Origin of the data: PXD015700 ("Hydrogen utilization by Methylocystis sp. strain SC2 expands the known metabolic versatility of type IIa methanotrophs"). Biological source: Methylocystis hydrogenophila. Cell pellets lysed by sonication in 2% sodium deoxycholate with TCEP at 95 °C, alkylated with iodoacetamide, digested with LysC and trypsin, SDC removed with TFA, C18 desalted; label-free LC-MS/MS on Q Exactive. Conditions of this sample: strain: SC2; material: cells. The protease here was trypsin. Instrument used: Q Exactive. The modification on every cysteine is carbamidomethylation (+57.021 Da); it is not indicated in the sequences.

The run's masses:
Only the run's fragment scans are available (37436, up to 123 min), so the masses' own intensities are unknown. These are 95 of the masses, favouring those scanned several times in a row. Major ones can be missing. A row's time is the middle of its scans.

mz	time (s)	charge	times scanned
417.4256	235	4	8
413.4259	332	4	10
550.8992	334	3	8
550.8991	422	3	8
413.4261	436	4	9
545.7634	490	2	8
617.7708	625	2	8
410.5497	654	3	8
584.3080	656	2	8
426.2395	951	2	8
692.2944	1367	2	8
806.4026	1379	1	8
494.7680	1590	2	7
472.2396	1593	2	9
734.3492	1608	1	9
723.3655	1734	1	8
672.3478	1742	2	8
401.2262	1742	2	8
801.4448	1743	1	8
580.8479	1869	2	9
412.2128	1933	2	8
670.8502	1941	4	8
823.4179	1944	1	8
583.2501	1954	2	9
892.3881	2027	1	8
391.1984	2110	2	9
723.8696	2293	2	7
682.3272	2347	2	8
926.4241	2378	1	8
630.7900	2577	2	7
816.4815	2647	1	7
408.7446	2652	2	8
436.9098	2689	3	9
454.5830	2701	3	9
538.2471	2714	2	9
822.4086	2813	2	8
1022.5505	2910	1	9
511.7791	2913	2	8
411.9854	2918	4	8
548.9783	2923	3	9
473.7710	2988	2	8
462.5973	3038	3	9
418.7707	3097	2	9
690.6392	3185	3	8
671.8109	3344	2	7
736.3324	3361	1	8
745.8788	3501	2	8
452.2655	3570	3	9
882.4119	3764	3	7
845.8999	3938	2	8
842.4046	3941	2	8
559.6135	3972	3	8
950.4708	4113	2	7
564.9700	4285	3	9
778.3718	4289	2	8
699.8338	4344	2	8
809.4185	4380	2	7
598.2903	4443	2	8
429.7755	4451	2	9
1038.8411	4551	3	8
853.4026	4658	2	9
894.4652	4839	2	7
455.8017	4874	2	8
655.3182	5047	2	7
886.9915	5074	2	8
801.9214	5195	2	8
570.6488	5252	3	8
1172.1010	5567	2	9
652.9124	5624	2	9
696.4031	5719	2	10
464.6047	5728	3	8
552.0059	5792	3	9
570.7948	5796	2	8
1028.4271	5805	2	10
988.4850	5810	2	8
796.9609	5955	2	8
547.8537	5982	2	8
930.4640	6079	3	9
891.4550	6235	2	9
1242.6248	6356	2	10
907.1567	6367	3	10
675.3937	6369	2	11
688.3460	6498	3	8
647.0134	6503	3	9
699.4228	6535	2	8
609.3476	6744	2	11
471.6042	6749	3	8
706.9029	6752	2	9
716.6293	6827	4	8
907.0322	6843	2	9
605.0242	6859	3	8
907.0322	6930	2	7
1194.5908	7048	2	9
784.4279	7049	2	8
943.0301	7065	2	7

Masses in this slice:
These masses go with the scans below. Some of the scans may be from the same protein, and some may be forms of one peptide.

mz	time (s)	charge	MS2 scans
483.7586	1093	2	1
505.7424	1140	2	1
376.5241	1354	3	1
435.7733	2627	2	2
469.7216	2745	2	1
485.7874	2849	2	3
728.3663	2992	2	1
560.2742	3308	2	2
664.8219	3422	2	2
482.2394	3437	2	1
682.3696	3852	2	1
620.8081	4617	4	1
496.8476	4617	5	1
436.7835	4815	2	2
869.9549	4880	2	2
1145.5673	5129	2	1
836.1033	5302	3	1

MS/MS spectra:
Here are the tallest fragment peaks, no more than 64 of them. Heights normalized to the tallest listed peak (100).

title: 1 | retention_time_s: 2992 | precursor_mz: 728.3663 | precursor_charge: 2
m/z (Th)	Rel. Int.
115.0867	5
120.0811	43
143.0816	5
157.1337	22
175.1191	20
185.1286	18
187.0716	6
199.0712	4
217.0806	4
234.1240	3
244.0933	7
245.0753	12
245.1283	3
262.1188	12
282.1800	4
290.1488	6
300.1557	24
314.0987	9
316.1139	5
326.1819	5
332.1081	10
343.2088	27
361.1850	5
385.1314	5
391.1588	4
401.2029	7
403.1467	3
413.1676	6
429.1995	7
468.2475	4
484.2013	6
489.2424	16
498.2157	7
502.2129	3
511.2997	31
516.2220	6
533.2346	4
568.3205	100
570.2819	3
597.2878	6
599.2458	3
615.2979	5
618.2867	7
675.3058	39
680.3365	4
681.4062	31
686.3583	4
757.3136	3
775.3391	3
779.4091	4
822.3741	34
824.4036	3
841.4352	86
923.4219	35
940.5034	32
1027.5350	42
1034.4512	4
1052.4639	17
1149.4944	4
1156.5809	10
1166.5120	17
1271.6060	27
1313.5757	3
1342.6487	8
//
Peak annotations: y1 (175.1191), y3 (343.2088), y5 (511.2997), y6 (568.3205), y7 (681.4062), y8 (841.4352), y9 (940.5034), y10 (1027.5350), y11 (1156.5809), y12 (1271.6060), y13 (1342.6487), b2 (185.1286), b3 (300.1557), b4 (429.1995), b6 (615.2979), y3-NH3 (326.1819), y8-NH3 (824.4036), y11-NH3^2 (570.2819), b5-H2O (498.2157), b6-H2O (597.2878), b7-H2O (757.3136), a2 (157.1337), a4 (401.2029), AD internal (187.0716), ES-H2O internal (199.0712), ES internal (217.0806), DE internal (245.0753), DES-H2O internal (314.0987), ADE internal (316.1139), DES internal (332.1081), ADES internal (403.1467)
Candidates, best first:
#1 LADESVCIGPAPAR (firm, 99%)

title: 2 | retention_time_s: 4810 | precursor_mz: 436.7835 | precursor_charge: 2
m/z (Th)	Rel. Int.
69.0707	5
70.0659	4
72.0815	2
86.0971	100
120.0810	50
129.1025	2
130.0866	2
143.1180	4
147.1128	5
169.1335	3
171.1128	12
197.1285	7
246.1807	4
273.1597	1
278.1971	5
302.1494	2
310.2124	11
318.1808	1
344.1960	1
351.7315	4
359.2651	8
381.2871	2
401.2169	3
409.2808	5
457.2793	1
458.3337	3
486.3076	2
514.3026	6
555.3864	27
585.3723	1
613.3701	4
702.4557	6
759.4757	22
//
Peak annotations: y1 (147.1128), y2 (246.1807), y3 (359.2651), y4 (458.3337), y5 (555.3864), y5^2 (278.1971), y6 (702.4557), y6^2 (351.7315), y7 (759.4757), b2 (171.1128), b3 (318.1808), b5 (514.3026), y1-H2O (129.1025), y1-NH3 (130.0866), a2 (143.1180), a5 (486.3076), PV-CO internal (169.1335), PV internal (197.1285), GFP internal (302.1494), PVL internal (310.2124), FPV internal (344.1960), GFPV internal (401.2169), PVLV internal (409.2808), FPVL internal (457.2793), Imm-P (70.0659), Imm-V (72.0815), Imm-L/I (86.0971), Imm-F (120.0810)
Candidates, best first:
#1 IGFPVLVK (firm, 99%)

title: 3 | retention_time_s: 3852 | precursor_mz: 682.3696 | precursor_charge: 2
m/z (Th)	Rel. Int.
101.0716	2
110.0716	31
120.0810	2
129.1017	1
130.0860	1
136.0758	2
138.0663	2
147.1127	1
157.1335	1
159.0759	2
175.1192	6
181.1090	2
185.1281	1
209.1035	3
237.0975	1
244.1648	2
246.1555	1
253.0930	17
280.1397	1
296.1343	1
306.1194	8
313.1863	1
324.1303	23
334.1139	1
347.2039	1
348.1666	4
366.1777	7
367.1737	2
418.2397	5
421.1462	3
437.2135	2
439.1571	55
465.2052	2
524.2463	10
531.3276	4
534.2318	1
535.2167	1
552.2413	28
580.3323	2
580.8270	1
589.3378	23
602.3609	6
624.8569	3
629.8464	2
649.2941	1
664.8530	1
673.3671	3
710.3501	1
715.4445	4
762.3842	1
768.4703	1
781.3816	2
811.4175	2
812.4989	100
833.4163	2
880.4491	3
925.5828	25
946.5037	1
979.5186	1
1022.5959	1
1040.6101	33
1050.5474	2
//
Peak annotations: y1 (175.1192), y2 (246.1555), y3 (347.2039), y4 (418.2397), y5 (531.3276), y6 (602.3609), y7 (715.4445), y8 (812.4989), y9 (925.5828), y10 (1040.6101), y11^2 (589.3378), y12^2 (624.8569), b3 (324.1303), b4 (439.1571), b5 (552.2413), b6 (649.2941), b7 (762.3842), b8 (833.4163), b9 (946.5037), y10-H2O (1022.5959), y11-H2O^2 (580.3323), y11-NH3^2 (580.8270), b3-H2O (306.1194), b4-H2O (421.1462), b5-H2O (534.2318), a2 (159.0759), a3 (296.1343), a5 (524.2463), prec-H2O^2 (673.3671), IA-CO internal (157.1335), AH-CO internal (181.1090), IA internal (185.1281), AH internal (209.1035), HD internal (253.0930), HDL internal (366.1777), AHDL internal (437.2135), Imm-H (110.0716)
Candidates, best first:
#1 DAHDLPIAIATAR (firm, 99%)

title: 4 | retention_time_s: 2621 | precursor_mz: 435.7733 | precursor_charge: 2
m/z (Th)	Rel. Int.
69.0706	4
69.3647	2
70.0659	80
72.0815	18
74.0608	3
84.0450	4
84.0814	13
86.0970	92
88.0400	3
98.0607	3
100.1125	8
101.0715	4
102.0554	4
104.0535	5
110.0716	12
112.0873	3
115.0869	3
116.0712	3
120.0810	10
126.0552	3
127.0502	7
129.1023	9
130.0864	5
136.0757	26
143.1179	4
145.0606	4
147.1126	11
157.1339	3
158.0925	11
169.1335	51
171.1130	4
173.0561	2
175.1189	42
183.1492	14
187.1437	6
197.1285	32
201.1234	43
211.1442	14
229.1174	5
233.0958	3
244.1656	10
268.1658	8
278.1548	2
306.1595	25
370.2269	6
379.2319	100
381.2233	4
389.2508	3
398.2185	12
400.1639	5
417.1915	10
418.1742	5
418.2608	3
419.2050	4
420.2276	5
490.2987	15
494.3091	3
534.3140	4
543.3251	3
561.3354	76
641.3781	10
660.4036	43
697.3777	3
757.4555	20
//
Peak annotations: y1 (175.1189), y3 (389.2508), y4 (490.2987), y5 (561.3354), y6 (660.4036), y7 (757.4555), y7^2 (379.2319), b2 (211.1442), y1-NH3 (158.0925), y5-H2O (543.3251), y7-H2O^2 (370.2269), a2 (183.1492), VA-CO internal (143.1179), PV-CO internal (169.1335), VA internal (171.1130), PV internal (197.1285), PVA internal (268.1658), Imm-P (70.0659), Imm-V (72.0815), Imm-T (74.0608), Imm-L/I (86.0970), Imm-R-NH3 (112.0873)
Candidates, best first:
#1 IPVATTLR (firm, 99%)

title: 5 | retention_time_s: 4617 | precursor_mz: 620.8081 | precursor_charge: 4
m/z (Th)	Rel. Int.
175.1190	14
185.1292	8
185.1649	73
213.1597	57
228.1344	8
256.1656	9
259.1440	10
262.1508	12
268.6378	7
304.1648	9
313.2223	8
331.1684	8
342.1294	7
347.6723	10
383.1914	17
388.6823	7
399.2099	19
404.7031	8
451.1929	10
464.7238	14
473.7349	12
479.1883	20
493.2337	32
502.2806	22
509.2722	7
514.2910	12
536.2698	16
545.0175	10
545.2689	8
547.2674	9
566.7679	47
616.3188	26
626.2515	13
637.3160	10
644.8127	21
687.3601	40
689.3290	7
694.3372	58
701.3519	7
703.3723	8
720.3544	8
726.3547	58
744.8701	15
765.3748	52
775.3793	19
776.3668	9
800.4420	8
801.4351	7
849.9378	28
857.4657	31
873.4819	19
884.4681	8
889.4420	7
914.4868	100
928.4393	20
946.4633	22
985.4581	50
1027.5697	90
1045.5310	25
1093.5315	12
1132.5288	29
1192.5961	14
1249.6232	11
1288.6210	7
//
Peak annotations: y1 (175.1190), y2 (262.1508), y3 (399.2099), y4 (536.2698), y4^2 (268.6378), y5 (637.3160), y6 (694.3372), y6^2 (347.6723), y7 (765.3748), y7^2 (383.1914), y8 (928.4393), y8^2 (464.7238), y9 (985.4581), y9^2 (493.2337), y10 (1132.5288), y10^2 (566.7679), y12 (1288.6210), y12^2 (644.8127), y13^2 (701.3519), y14^2 (744.8701), y16^2 (849.9378), y20^3 (726.3547), y20^4 (545.0175), y21^3 (775.3793), b3 (304.1648), b11 (1192.5961), b12 (1249.6232), PED internal (342.1294), PEDH internal (479.1883), PEDHPL internal (689.3290), y20^4 isotope (545.2689)
Candidates, best first:
#1 GVFPEDHPLSLGVFGYAGTHHSR (firm, 99%)
Looks chimeric with: IVIGGLANPMVR (2+, m/z 620.37): b2 (213.1597), y4 (502.2806), y5 (616.3188), y6 (687.3601), y7 (800.4420), y8 (857.4657), y9 (914.4868), y10 (1027.5697)

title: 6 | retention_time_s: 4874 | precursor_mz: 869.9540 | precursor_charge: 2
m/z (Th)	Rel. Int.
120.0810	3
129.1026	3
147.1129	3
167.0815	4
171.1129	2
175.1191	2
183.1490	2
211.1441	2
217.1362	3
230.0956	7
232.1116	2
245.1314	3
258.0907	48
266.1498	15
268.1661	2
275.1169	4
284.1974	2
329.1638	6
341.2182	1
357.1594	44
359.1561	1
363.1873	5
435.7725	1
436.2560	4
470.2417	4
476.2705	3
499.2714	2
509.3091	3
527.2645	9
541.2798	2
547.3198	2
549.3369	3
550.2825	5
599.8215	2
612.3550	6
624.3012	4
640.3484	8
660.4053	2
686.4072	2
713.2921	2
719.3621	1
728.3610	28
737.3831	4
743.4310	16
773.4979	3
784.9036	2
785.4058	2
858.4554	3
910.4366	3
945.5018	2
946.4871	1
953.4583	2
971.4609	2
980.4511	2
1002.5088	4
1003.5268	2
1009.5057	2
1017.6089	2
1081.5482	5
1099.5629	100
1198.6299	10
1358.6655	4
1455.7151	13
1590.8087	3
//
Peak annotations: y1 (147.1129), y3 (363.1873), y4 (476.2705), y6 (686.4072), y7 (743.4310), y8 (858.4554), y10 (1002.5088), y11 (1099.5629), y11^2 (550.2825), y12 (1198.6299), y12^2 (599.8215), y13 (1358.6655), y14 (1455.7151), y14^2 (728.3610), y15^2 (784.9036), b2 (171.1129), b3 (284.1974), b5 (541.2798), b6 (640.3484), y1-H2O (129.1026), y11-H2O (1081.5482), y14-H2O^2 (719.3621), a6 (612.3550), IP-CO internal (183.1490), IP internal (211.1441), PC-CO internal (230.0956), PC internal (258.0907), GIP internal (268.1661), PCV internal (357.1594), IPCV internal (470.2417), y15^2 isotope (785.4058)
Candidates, best first:
#1 LGIPCVPGSDGPILSEK (firm, 99%)

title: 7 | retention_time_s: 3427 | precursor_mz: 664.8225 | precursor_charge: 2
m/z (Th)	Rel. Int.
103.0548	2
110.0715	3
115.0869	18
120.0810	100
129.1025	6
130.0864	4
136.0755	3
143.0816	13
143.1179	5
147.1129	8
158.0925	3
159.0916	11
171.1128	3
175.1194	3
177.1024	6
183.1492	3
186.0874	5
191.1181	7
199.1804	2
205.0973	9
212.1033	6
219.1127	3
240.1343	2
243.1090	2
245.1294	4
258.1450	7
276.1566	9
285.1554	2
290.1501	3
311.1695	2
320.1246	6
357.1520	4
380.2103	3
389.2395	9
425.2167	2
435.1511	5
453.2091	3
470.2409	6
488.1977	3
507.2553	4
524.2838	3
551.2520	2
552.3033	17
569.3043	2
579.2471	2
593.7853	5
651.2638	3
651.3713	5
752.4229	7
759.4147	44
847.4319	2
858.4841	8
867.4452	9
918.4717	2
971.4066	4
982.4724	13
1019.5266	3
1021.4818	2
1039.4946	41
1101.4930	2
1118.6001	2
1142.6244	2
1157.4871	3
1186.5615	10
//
Peak annotations: y1 (147.1129), y2 (276.1566), y3 (389.2395), y4 (552.3033), y5 (651.3713), y6 (752.4229), y7 (867.4452), y8 (982.4724), y9 (1039.4946), y10 (1186.5615), y10^2 (593.7853), b2 (143.0816), b3 (290.1501), y1-H2O (129.1025), y1-NH3 (130.0864), y2-H2O (258.1450), y7-H2O^2 (425.2167), y9-H2O (1021.4818), a2 (115.0869), FG-CO internal (177.1024), AF-CO internal (191.1181), FG internal (205.0973), AF internal (219.1127), FGD internal (320.1246), FGDD internal (435.1511), Imm-F (120.0810), Imm-Y (136.0755)
Candidates, best first:
#1 AAFGDDTVYIEK (firm, 99%)
Looks chimeric with: NAGNLVPPYGAVR (2+, m/z 664.36): y1 (175.1194), b2 (186.0874), b3 (243.1090), b4 (357.1520), b6 (569.3043), y7 (759.4147), y8 (858.4841), y11 (1142.6244)

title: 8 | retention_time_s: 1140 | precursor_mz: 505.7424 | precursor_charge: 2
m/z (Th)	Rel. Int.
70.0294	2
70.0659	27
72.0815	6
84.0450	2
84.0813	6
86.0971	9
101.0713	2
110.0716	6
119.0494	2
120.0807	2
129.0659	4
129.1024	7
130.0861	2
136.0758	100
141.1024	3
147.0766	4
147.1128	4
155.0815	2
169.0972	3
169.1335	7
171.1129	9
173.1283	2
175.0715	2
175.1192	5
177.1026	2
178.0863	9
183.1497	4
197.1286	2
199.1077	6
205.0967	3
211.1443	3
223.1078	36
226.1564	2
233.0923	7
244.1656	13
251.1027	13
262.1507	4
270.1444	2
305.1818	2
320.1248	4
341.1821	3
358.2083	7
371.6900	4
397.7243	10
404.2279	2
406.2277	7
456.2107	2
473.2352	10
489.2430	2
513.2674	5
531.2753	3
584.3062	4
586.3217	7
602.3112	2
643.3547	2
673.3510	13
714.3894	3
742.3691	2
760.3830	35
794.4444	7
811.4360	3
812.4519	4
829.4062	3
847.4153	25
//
Peak annotations: no ion series assigned
Candidates, best first: unassigned

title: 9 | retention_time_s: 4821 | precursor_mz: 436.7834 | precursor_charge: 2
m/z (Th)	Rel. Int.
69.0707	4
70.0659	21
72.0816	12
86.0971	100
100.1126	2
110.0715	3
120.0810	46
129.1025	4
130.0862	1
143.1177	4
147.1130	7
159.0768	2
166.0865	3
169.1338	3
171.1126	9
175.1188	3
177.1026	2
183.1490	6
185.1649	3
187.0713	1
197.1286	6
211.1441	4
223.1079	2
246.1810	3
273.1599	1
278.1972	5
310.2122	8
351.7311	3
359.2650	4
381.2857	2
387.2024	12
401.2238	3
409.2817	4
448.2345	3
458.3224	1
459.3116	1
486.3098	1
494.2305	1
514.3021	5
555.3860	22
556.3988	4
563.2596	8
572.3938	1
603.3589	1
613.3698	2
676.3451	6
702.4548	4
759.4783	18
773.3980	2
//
Same precursor as scan 2 and at about the same time. Recurring here: scan 2's y1, y2, y3, y5, y5^2, y6, y6^2 and y7.
Peak annotations: y1 (147.1130), y2 (246.1810), y3 (359.2650), y5 (555.3860), y5^2 (278.1972), y6 (702.4548), y6^2 (351.7311), y7 (759.4783), b2 (171.1126), b5 (514.3021), y1-H2O (129.1025), y1-NH3 (130.0862), a2 (143.1177), a5 (486.3098), PV-CO internal (169.1338), PV internal (197.1286), PVL internal (310.2122), PVLV internal (409.2817), Imm-P (70.0659), Imm-V (72.0816), Imm-L/I (86.0971), Imm-F (120.0810)
Candidates, best first:
#1 IGFPVLVK (firm, 99%)

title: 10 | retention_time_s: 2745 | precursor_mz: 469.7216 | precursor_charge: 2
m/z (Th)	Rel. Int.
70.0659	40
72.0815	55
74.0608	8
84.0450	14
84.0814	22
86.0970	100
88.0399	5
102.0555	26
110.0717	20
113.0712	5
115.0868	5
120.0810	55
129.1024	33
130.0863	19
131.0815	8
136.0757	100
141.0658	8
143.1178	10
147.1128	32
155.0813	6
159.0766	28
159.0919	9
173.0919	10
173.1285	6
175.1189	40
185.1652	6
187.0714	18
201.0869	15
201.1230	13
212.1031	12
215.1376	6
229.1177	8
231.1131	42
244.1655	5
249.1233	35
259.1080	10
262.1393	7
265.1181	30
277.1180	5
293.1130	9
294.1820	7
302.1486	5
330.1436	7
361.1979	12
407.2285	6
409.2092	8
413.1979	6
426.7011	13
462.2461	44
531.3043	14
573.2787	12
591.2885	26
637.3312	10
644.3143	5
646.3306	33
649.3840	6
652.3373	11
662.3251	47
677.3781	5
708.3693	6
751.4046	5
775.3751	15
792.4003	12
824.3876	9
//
Peak annotations: y1 (175.1189), y2 (361.1979), y3 (462.2461), y4 (591.2885), y5 (662.3251), b2 (277.1180), y4-H2O (573.2787), y5-H2O (644.3143), b2-H2O (259.1080), b3-H2O (330.1436), a1 (102.0555), a2 (249.1233), Imm-T (74.0608), Imm-E-H2O (84.0450), Imm-F (120.0810), Imm-W (159.0919)
Candidates, best first:
#1 EFAETWR (firm, 99%)

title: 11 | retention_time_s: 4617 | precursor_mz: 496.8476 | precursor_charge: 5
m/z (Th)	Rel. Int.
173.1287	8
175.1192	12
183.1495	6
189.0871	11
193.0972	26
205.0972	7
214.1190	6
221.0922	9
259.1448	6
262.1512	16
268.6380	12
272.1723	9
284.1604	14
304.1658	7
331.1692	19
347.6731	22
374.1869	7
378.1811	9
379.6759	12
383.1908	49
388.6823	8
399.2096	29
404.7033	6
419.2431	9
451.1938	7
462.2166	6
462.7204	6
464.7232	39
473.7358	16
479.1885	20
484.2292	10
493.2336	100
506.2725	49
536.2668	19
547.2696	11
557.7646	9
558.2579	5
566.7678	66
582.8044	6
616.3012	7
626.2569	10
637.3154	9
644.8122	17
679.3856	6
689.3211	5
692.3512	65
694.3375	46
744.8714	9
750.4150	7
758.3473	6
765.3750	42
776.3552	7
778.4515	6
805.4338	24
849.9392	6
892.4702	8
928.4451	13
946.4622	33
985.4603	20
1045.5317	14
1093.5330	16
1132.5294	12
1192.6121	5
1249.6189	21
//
The same neutral mass as scan 5, at another charge and at about the same time. Recurring here: scan 5's y8^2, y9, y9^2, y10, y10^2, y12^2, y14^2 and y16^2.
Peak annotations: y1 (175.1192), y2 (262.1512), y3 (399.2096), y4 (536.2668), y4^2 (268.6380), y5 (637.3154), y6 (694.3375), y6^2 (347.6731), y7 (765.3750), y7^2 (383.1908), y8 (928.4451), y8^2 (464.7232), y9 (985.4603), y9^2 (493.2336), y10 (1132.5294), y10^2 (566.7678), y10^3 (378.1811), y11^2 (616.3012), y12^2 (644.8122), y14^2 (744.8714), y16^2 (849.9392), b3 (304.1658), b12 (1249.6189), y7-H2O^2 (374.1869), y9-H2O^2 (484.2292), y10-H2O^2 (557.7646), y10-NH3^2 (558.2579), y13-H2O^2 (692.3512), GY-CO internal (193.0972), FG internal (205.0972), GY internal (221.0922), PEDH internal (479.1885), PEDHPL internal (689.3211)
Candidates, best first:
#1 GVFPEDHPLSLGVFGYAGTHHSR (firm, 99%)
Looks chimeric with: TSLWSFPR (2+, m/z 497.26): b2 (189.0871), y2 (272.1723), y3 (419.2431), y4 (506.2725), y6 (805.4338), y7 (892.4702)

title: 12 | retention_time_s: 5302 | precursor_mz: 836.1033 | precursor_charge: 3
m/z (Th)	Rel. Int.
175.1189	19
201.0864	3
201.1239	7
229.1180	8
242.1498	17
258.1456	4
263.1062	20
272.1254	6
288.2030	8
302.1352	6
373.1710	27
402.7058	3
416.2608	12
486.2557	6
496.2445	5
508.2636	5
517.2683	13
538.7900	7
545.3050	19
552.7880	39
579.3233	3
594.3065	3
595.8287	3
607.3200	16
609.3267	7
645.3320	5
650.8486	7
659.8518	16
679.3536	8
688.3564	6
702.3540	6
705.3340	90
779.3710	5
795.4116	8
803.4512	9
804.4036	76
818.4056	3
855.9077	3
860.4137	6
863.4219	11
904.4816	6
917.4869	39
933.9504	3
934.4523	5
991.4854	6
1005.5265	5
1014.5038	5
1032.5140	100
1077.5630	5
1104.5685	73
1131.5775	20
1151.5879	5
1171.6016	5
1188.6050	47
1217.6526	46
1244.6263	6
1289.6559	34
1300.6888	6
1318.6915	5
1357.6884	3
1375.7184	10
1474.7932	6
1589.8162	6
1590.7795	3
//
Peak annotations: y1 (175.1189), y2 (288.2030), y3 (416.2608), y4 (545.3050), y5 (705.3340), y6 (804.4036), y6^2 (402.7058), y7 (917.4869), y8 (1032.5140), y9 (1131.5775), y10 (1188.6050), y11 (1289.6559), y11^2 (645.3320), b2 (242.1498), b5 (607.3200), b8 (904.4816), b9^2 (517.2683), b10 (1104.5685), b10^2 (552.7880), b11 (1217.6526), b11^2 (609.3267), b12 (1318.6915), b12^2 (659.8518), b13 (1375.7184), b14 (1474.7932), b15 (1589.8162), b15^2 (795.4116), y8-H2O (1014.5038), b9-H2O^2 (508.2636), b12-H2O (1300.6888), b12-H2O^2 (650.8486), b13-H2O^2 (679.3536), a5 (579.3233), EA internal (201.0864), VT internal (201.1239), VE internal (229.1180), TGV internal (258.1456), GVD internal (272.1254), TEA internal (302.1352), TGVD internal (373.1710)
Candidates, best first:
#1 IQVEHPVTEAITGVDLVCEQIR (firm, 99%)

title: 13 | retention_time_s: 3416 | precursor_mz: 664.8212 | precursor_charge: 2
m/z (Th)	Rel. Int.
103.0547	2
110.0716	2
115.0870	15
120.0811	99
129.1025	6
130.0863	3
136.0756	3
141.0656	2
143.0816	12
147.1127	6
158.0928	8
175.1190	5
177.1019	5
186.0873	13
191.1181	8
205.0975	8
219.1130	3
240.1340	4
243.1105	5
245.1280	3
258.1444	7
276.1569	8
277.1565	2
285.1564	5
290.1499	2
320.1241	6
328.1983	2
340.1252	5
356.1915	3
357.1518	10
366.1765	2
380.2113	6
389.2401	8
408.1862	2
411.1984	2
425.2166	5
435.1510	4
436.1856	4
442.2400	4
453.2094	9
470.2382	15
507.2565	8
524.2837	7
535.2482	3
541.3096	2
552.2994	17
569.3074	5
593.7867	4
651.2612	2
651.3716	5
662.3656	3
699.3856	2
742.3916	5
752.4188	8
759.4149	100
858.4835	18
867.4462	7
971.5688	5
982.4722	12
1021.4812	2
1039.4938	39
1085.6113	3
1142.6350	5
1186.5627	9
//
Same precursor as scan 7 and at about the same time. The peaks in common include that scan's y4, y5, y6, y7, y8, y9, y10 and y10^2.
Peak annotations: y1 (147.1127), y2 (276.1569), y3 (389.2401), y4 (552.2994), y5 (651.3716), y6 (752.4188), y7 (867.4462), y8 (982.4722), y9 (1039.4938), y10 (1186.5627), y10^2 (593.7867), b2 (143.0816), b3 (290.1499), y1-H2O (129.1025), y1-NH3 (130.0863), y2-H2O (258.1444), y7-H2O^2 (425.2166), y9-H2O (1021.4812), a2 (115.0870), FG-CO internal (177.1019), AF-CO internal (191.1181), FG internal (205.0975), AF internal (219.1130), YI internal (277.1565), FGD internal (320.1241), FGDD internal (435.1510), Imm-F (120.0811), Imm-Y (136.0756)
Candidates, best first:
#1 AAFGDDTVYIEK (firm, 99%)
Looks chimeric with: NAGNLVPPYGAVR (2+, m/z 664.36): y1 (175.1190), b2 (186.0873), b3 (243.1105), b4 (357.1518), b5 (470.2382), b6 (569.3074), y6 (662.3656), y7 (759.4149), y8 (858.4835), y9 (971.5688), y10 (1085.6113), y11 (1142.6350)

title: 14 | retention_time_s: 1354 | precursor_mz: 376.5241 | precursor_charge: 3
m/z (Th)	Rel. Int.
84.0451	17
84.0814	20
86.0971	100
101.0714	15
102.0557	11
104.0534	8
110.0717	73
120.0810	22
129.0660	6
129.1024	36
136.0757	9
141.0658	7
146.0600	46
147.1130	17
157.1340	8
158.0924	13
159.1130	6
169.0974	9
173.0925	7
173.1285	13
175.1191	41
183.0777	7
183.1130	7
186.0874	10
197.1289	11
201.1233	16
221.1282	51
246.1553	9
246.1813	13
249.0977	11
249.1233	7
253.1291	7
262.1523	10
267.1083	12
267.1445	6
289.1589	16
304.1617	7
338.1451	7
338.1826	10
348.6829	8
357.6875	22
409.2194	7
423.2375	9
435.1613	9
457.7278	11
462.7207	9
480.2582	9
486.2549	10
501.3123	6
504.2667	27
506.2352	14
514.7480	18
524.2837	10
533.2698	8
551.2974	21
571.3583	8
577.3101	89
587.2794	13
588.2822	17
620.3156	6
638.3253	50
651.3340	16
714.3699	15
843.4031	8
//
Peak annotations: y1 (175.1191), y3 (409.2194), y4 (480.2582), y5 (577.3101), y5^2 (289.1589), y6 (714.3699), y6^2 (357.6875), y7 (843.4031), y8^2 (457.7278), y9^2 (514.7480), y1-NH3 (158.0924), y6-H2O^2 (348.6829), y9-NH3^2 (506.2352), b3-H2O (267.1445), AEH internal (338.1451), Imm-E-H2O (84.0451), Imm-E (102.0557), Imm-H (110.0717), Imm-F (120.0810)
Candidates, best first:
#1 VNAEHPASFR (firm, 99%)

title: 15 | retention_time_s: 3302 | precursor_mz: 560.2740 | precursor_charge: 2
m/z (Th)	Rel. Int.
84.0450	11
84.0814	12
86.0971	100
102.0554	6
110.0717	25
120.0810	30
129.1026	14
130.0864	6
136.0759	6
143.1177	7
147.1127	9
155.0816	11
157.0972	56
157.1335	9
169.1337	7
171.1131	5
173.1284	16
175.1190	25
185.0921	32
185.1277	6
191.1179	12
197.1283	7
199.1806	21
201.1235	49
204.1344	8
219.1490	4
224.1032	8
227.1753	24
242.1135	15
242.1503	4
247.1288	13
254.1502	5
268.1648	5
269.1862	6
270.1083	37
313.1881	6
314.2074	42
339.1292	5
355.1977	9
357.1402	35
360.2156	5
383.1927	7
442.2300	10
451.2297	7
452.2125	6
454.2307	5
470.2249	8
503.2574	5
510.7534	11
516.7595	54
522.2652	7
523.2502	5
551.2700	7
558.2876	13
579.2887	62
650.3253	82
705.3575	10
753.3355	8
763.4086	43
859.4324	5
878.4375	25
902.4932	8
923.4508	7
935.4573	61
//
Peak annotations: y1 (175.1190), y3 (451.2297), y4 (522.2652), y5 (579.2887), y6 (650.3253), y7 (763.4086), y8 (878.4375), y9 (935.4573), y10^2 (516.7595), b2 (185.0921), b3 (242.1135), b4 (357.1402), b5 (470.2249), b3-H2O (224.1032), b4-H2O (339.1292), b5-H2O (452.2125), b6-H2O (523.2502), a2 (157.0972), a5 (442.2300), prec-H2O^2 (551.2700), PG internal (155.0816), LA-CO internal (157.1335), LA internal (185.1277), LAG internal (242.1503), PGD internal (270.1083), LAGA internal (313.1881), PGDL internal (383.1927), PGDLA internal (454.2307), Imm-E-H2O (84.0450), Imm-L/I (86.0971), Imm-E (102.0554), Imm-F (120.0810)
Candidates, best first:
#1 SPGDLAGAFER (firm, 99%)

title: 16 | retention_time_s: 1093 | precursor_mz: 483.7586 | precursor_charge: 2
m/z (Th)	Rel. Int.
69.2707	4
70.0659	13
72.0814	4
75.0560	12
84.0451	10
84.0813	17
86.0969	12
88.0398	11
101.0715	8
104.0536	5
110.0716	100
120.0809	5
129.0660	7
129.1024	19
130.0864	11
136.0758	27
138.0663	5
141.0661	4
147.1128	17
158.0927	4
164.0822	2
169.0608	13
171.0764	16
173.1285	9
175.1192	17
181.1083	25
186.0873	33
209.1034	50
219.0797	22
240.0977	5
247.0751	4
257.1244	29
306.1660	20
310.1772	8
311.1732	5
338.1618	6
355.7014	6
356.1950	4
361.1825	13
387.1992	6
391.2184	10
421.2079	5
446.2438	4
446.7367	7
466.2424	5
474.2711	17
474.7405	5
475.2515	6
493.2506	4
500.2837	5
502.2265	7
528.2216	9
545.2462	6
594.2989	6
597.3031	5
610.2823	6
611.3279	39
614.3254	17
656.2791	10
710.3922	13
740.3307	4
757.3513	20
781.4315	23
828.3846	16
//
Peak annotations: y1 (175.1192), y3 (361.1825), y4 (474.2711), y5 (611.3279), y5^2 (306.1660), y6 (710.3922), y6^2 (355.7014), y7 (781.4315), y7^2 (391.2184), b2 (186.0873), b3 (257.1244), b4 (356.1950), b5 (493.2506), y5-NH3 (594.2989), y8-H2O^2 (446.2438), y8-NH3^2 (446.7367), b2-NH3 (169.0608), b3-NH3 (240.0977), a2 (158.0927), prec-NH3^2 (475.2515), Imm-V (72.0814), Imm-E-H2O (84.0451), Imm-L/I (86.0969), Imm-Q (101.0715), Imm-H (110.0716)
Candidates, best first:
#1 GQAVHLGER (firm, 99%)
Looks chimeric with: HAFGDQYK (2+, m/z 483.23): y1 (147.1128), b2 (209.1034), y2 (310.1772), b5 (528.2216), y5 (610.2823), b6 (656.2791), y6 (757.3513), y7 (828.3846)

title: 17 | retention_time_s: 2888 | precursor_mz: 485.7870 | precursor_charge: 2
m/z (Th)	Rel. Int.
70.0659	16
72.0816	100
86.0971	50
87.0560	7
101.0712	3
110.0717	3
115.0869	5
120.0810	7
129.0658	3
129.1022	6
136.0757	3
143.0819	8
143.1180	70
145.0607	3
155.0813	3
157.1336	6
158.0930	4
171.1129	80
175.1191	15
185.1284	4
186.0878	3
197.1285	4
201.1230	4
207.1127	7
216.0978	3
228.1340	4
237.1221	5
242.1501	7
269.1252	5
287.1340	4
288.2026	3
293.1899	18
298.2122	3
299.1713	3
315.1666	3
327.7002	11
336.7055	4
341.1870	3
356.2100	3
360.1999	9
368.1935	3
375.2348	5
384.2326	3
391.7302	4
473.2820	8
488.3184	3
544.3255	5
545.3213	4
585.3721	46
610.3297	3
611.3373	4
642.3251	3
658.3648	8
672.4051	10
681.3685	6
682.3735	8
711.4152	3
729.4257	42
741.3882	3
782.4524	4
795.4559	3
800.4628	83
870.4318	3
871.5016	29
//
Peak annotations: y1 (175.1191), y2 (288.2026), y3 (375.2348), y4 (488.3184), y5 (585.3721), y5^2 (293.1899), y6 (672.4051), y6^2 (336.7055), y7 (729.4257), y8 (800.4628), y9 (871.5016), b2 (171.1129), b3 (242.1501), b4 (299.1713), y1-NH3 (158.0930), y6-H2O^2 (327.7002), y7-H2O (711.4152), y7-H2O^2 (356.2100), y8-H2O (782.4524), y8-H2O^2 (391.7302), b5-H2O (368.1935), a2 (143.1180), AG-CO internal (101.0712), AA-CO internal (115.0869), AG internal (129.0658), AA internal (143.0819), GS internal (145.0607), LS internal (201.1230), AGS internal (216.0978), AAGS internal (287.1340), Imm-P (70.0659), Imm-V (72.0816), Imm-L/I (86.0971)
Candidates, best first:
#1 VAAGSPLSLR (firm, 99%)

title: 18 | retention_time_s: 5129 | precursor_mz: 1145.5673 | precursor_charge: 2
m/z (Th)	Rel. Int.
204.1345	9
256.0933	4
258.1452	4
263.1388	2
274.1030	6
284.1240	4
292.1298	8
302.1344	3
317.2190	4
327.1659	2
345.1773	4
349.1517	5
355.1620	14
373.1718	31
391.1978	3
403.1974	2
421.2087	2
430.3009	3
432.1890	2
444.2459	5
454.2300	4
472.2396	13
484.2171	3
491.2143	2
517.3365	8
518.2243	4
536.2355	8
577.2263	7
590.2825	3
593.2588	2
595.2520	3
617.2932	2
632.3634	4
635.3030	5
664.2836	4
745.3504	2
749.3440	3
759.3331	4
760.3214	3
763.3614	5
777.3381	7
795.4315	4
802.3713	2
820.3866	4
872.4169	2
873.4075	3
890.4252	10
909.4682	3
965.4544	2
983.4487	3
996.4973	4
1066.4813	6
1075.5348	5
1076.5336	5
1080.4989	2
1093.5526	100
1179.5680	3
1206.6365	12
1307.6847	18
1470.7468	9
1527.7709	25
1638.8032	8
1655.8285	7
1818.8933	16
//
Peak annotations: y2 (204.1345), y3 (317.2190), y4 (430.3009), y5 (517.3365), y6 (632.3634), y7 (795.4315), y8 (909.4682), y9 (996.4973), y10 (1093.5526), y11 (1206.6365), y12 (1307.6847), y13 (1470.7468), y14 (1527.7709), y15 (1655.8285), y16 (1818.8933), b3 (302.1344), b4 (373.1718), b5 (472.2396), b6 (635.3030), b7 (763.3614), b8 (820.3866), b9 (983.4487), y10-H2O (1075.5348), y10-NH3 (1076.5336), y15-NH3 (1638.8032), b3-H2O (284.1240), b4-H2O (355.1620), b5-H2O (454.2300), b6-H2O (617.2932), b7-H2O (745.3504), b8-H2O (802.3713), b10-H2O (1066.4813), b11-H2O (1179.5680), a4 (345.1773), a5 (444.2459), DSA-H2O internal (256.0933), SAV internal (258.1452), VY internal (263.1388), DSA internal (274.1030), YQ internal (292.1298), YQG internal (349.1517), VYQ internal (391.1978), SAVY internal (421.2087), PSNYD internal (577.2263)
Candidates, best first:
#1 VDSAVYQGYTIPSNYDSLIGK (firm, 99%)

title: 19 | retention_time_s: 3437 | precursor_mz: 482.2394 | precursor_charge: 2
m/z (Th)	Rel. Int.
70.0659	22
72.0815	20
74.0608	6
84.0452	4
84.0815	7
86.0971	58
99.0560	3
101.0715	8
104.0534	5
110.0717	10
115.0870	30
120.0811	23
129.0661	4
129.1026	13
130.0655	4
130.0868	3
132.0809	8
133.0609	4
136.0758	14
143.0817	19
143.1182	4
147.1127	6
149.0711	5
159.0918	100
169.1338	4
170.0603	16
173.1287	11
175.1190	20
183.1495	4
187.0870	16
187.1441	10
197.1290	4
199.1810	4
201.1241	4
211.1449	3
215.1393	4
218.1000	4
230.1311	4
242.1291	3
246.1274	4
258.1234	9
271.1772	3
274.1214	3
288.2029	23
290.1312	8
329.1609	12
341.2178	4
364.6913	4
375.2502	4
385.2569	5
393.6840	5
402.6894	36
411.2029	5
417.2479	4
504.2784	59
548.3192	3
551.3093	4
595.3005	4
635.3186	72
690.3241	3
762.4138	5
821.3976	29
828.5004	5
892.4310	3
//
Peak annotations: y1 (175.1190), y2 (288.2029), y3 (417.2479), y4 (504.2784), y5 (635.3186), y6 (821.3976), y6^2 (411.2029), y7 (892.4310), b2 (143.0817), b3 (329.1609), y2-NH3 (271.1772), y6-NH3^2 (402.6894), a2 (115.0870), AW-CO internal (230.1311), AW internal (258.1234), Imm-E-H2O (84.0452), Imm-L/I (86.0971), Imm-M (104.0534), Imm-W (159.0918)
Candidates, best first:
#1 AAWMSEIR (firm, 99%)

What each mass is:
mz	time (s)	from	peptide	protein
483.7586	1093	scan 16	GQAVHLGER	accC
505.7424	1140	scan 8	unknown	-
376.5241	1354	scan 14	VNAEHPASFR	accC
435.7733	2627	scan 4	IPVATTLR	Thiamine pyrophosphate-binding protein (A0A3G8M0S9)
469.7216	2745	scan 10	EFAETWR	Thiamine pyrophosphate-binding protein (A0A3G8M0S9)
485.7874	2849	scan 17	VAAGSPLSLR	accC
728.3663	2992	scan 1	LADESVCIGPAPAR	accC
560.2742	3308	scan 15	SPGDLAGAFER	Thiamine pyrophosphate-binding protein (A0A3G8M0S9)
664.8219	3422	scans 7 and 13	AAFGDDTVYIEK	accC
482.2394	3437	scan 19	AAWMSEIR	Thiamine pyrophosphate-binding protein (A0A3G8M0S9)
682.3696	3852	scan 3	DAHDLPIAIATAR	accC
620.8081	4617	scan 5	GVFPEDHPLSLGVFGYAGTHHSR	Thiamine pyrophosphate-binding protein (A0A3G8M0S9)
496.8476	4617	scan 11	GVFPEDHPLSLGVFGYAGTHHSR	Thiamine pyrophosphate-binding protein (A0A3G8M0S9)
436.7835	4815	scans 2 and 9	IGFPVLVK	accC
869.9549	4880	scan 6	LGIPCVPGSDGPILSEK	accC
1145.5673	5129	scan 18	VDSAVYQGYTIPSNYDSLIGK	accC
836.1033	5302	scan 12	IQVEHPVTEAITGVDLVCEQIR	accC

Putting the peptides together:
- Scans 1, 2, 3, 6, 7, 9, 12, 13, 14, 16, 17 and 18: 10 peptides of Biotin carboxylase (accC, A0A3G8M4Q0, Methylocystis rosea). These scans cover residues 44-57, 126-142, 151-158, 173-185, 190-201, 219-227, 292-323, 338-347 and 366-386 of its 452 residues.
- Scans 4, 5, 10, 11, 15 and 19: 5 peptides of Thiamine pyrophosphate-binding protein (EHO51_01525, A0A3G8M0S9, Methylocystis rosea). These scans cover residues 237-251, 254-276, 360-367 and 532-542 of its 578 residues.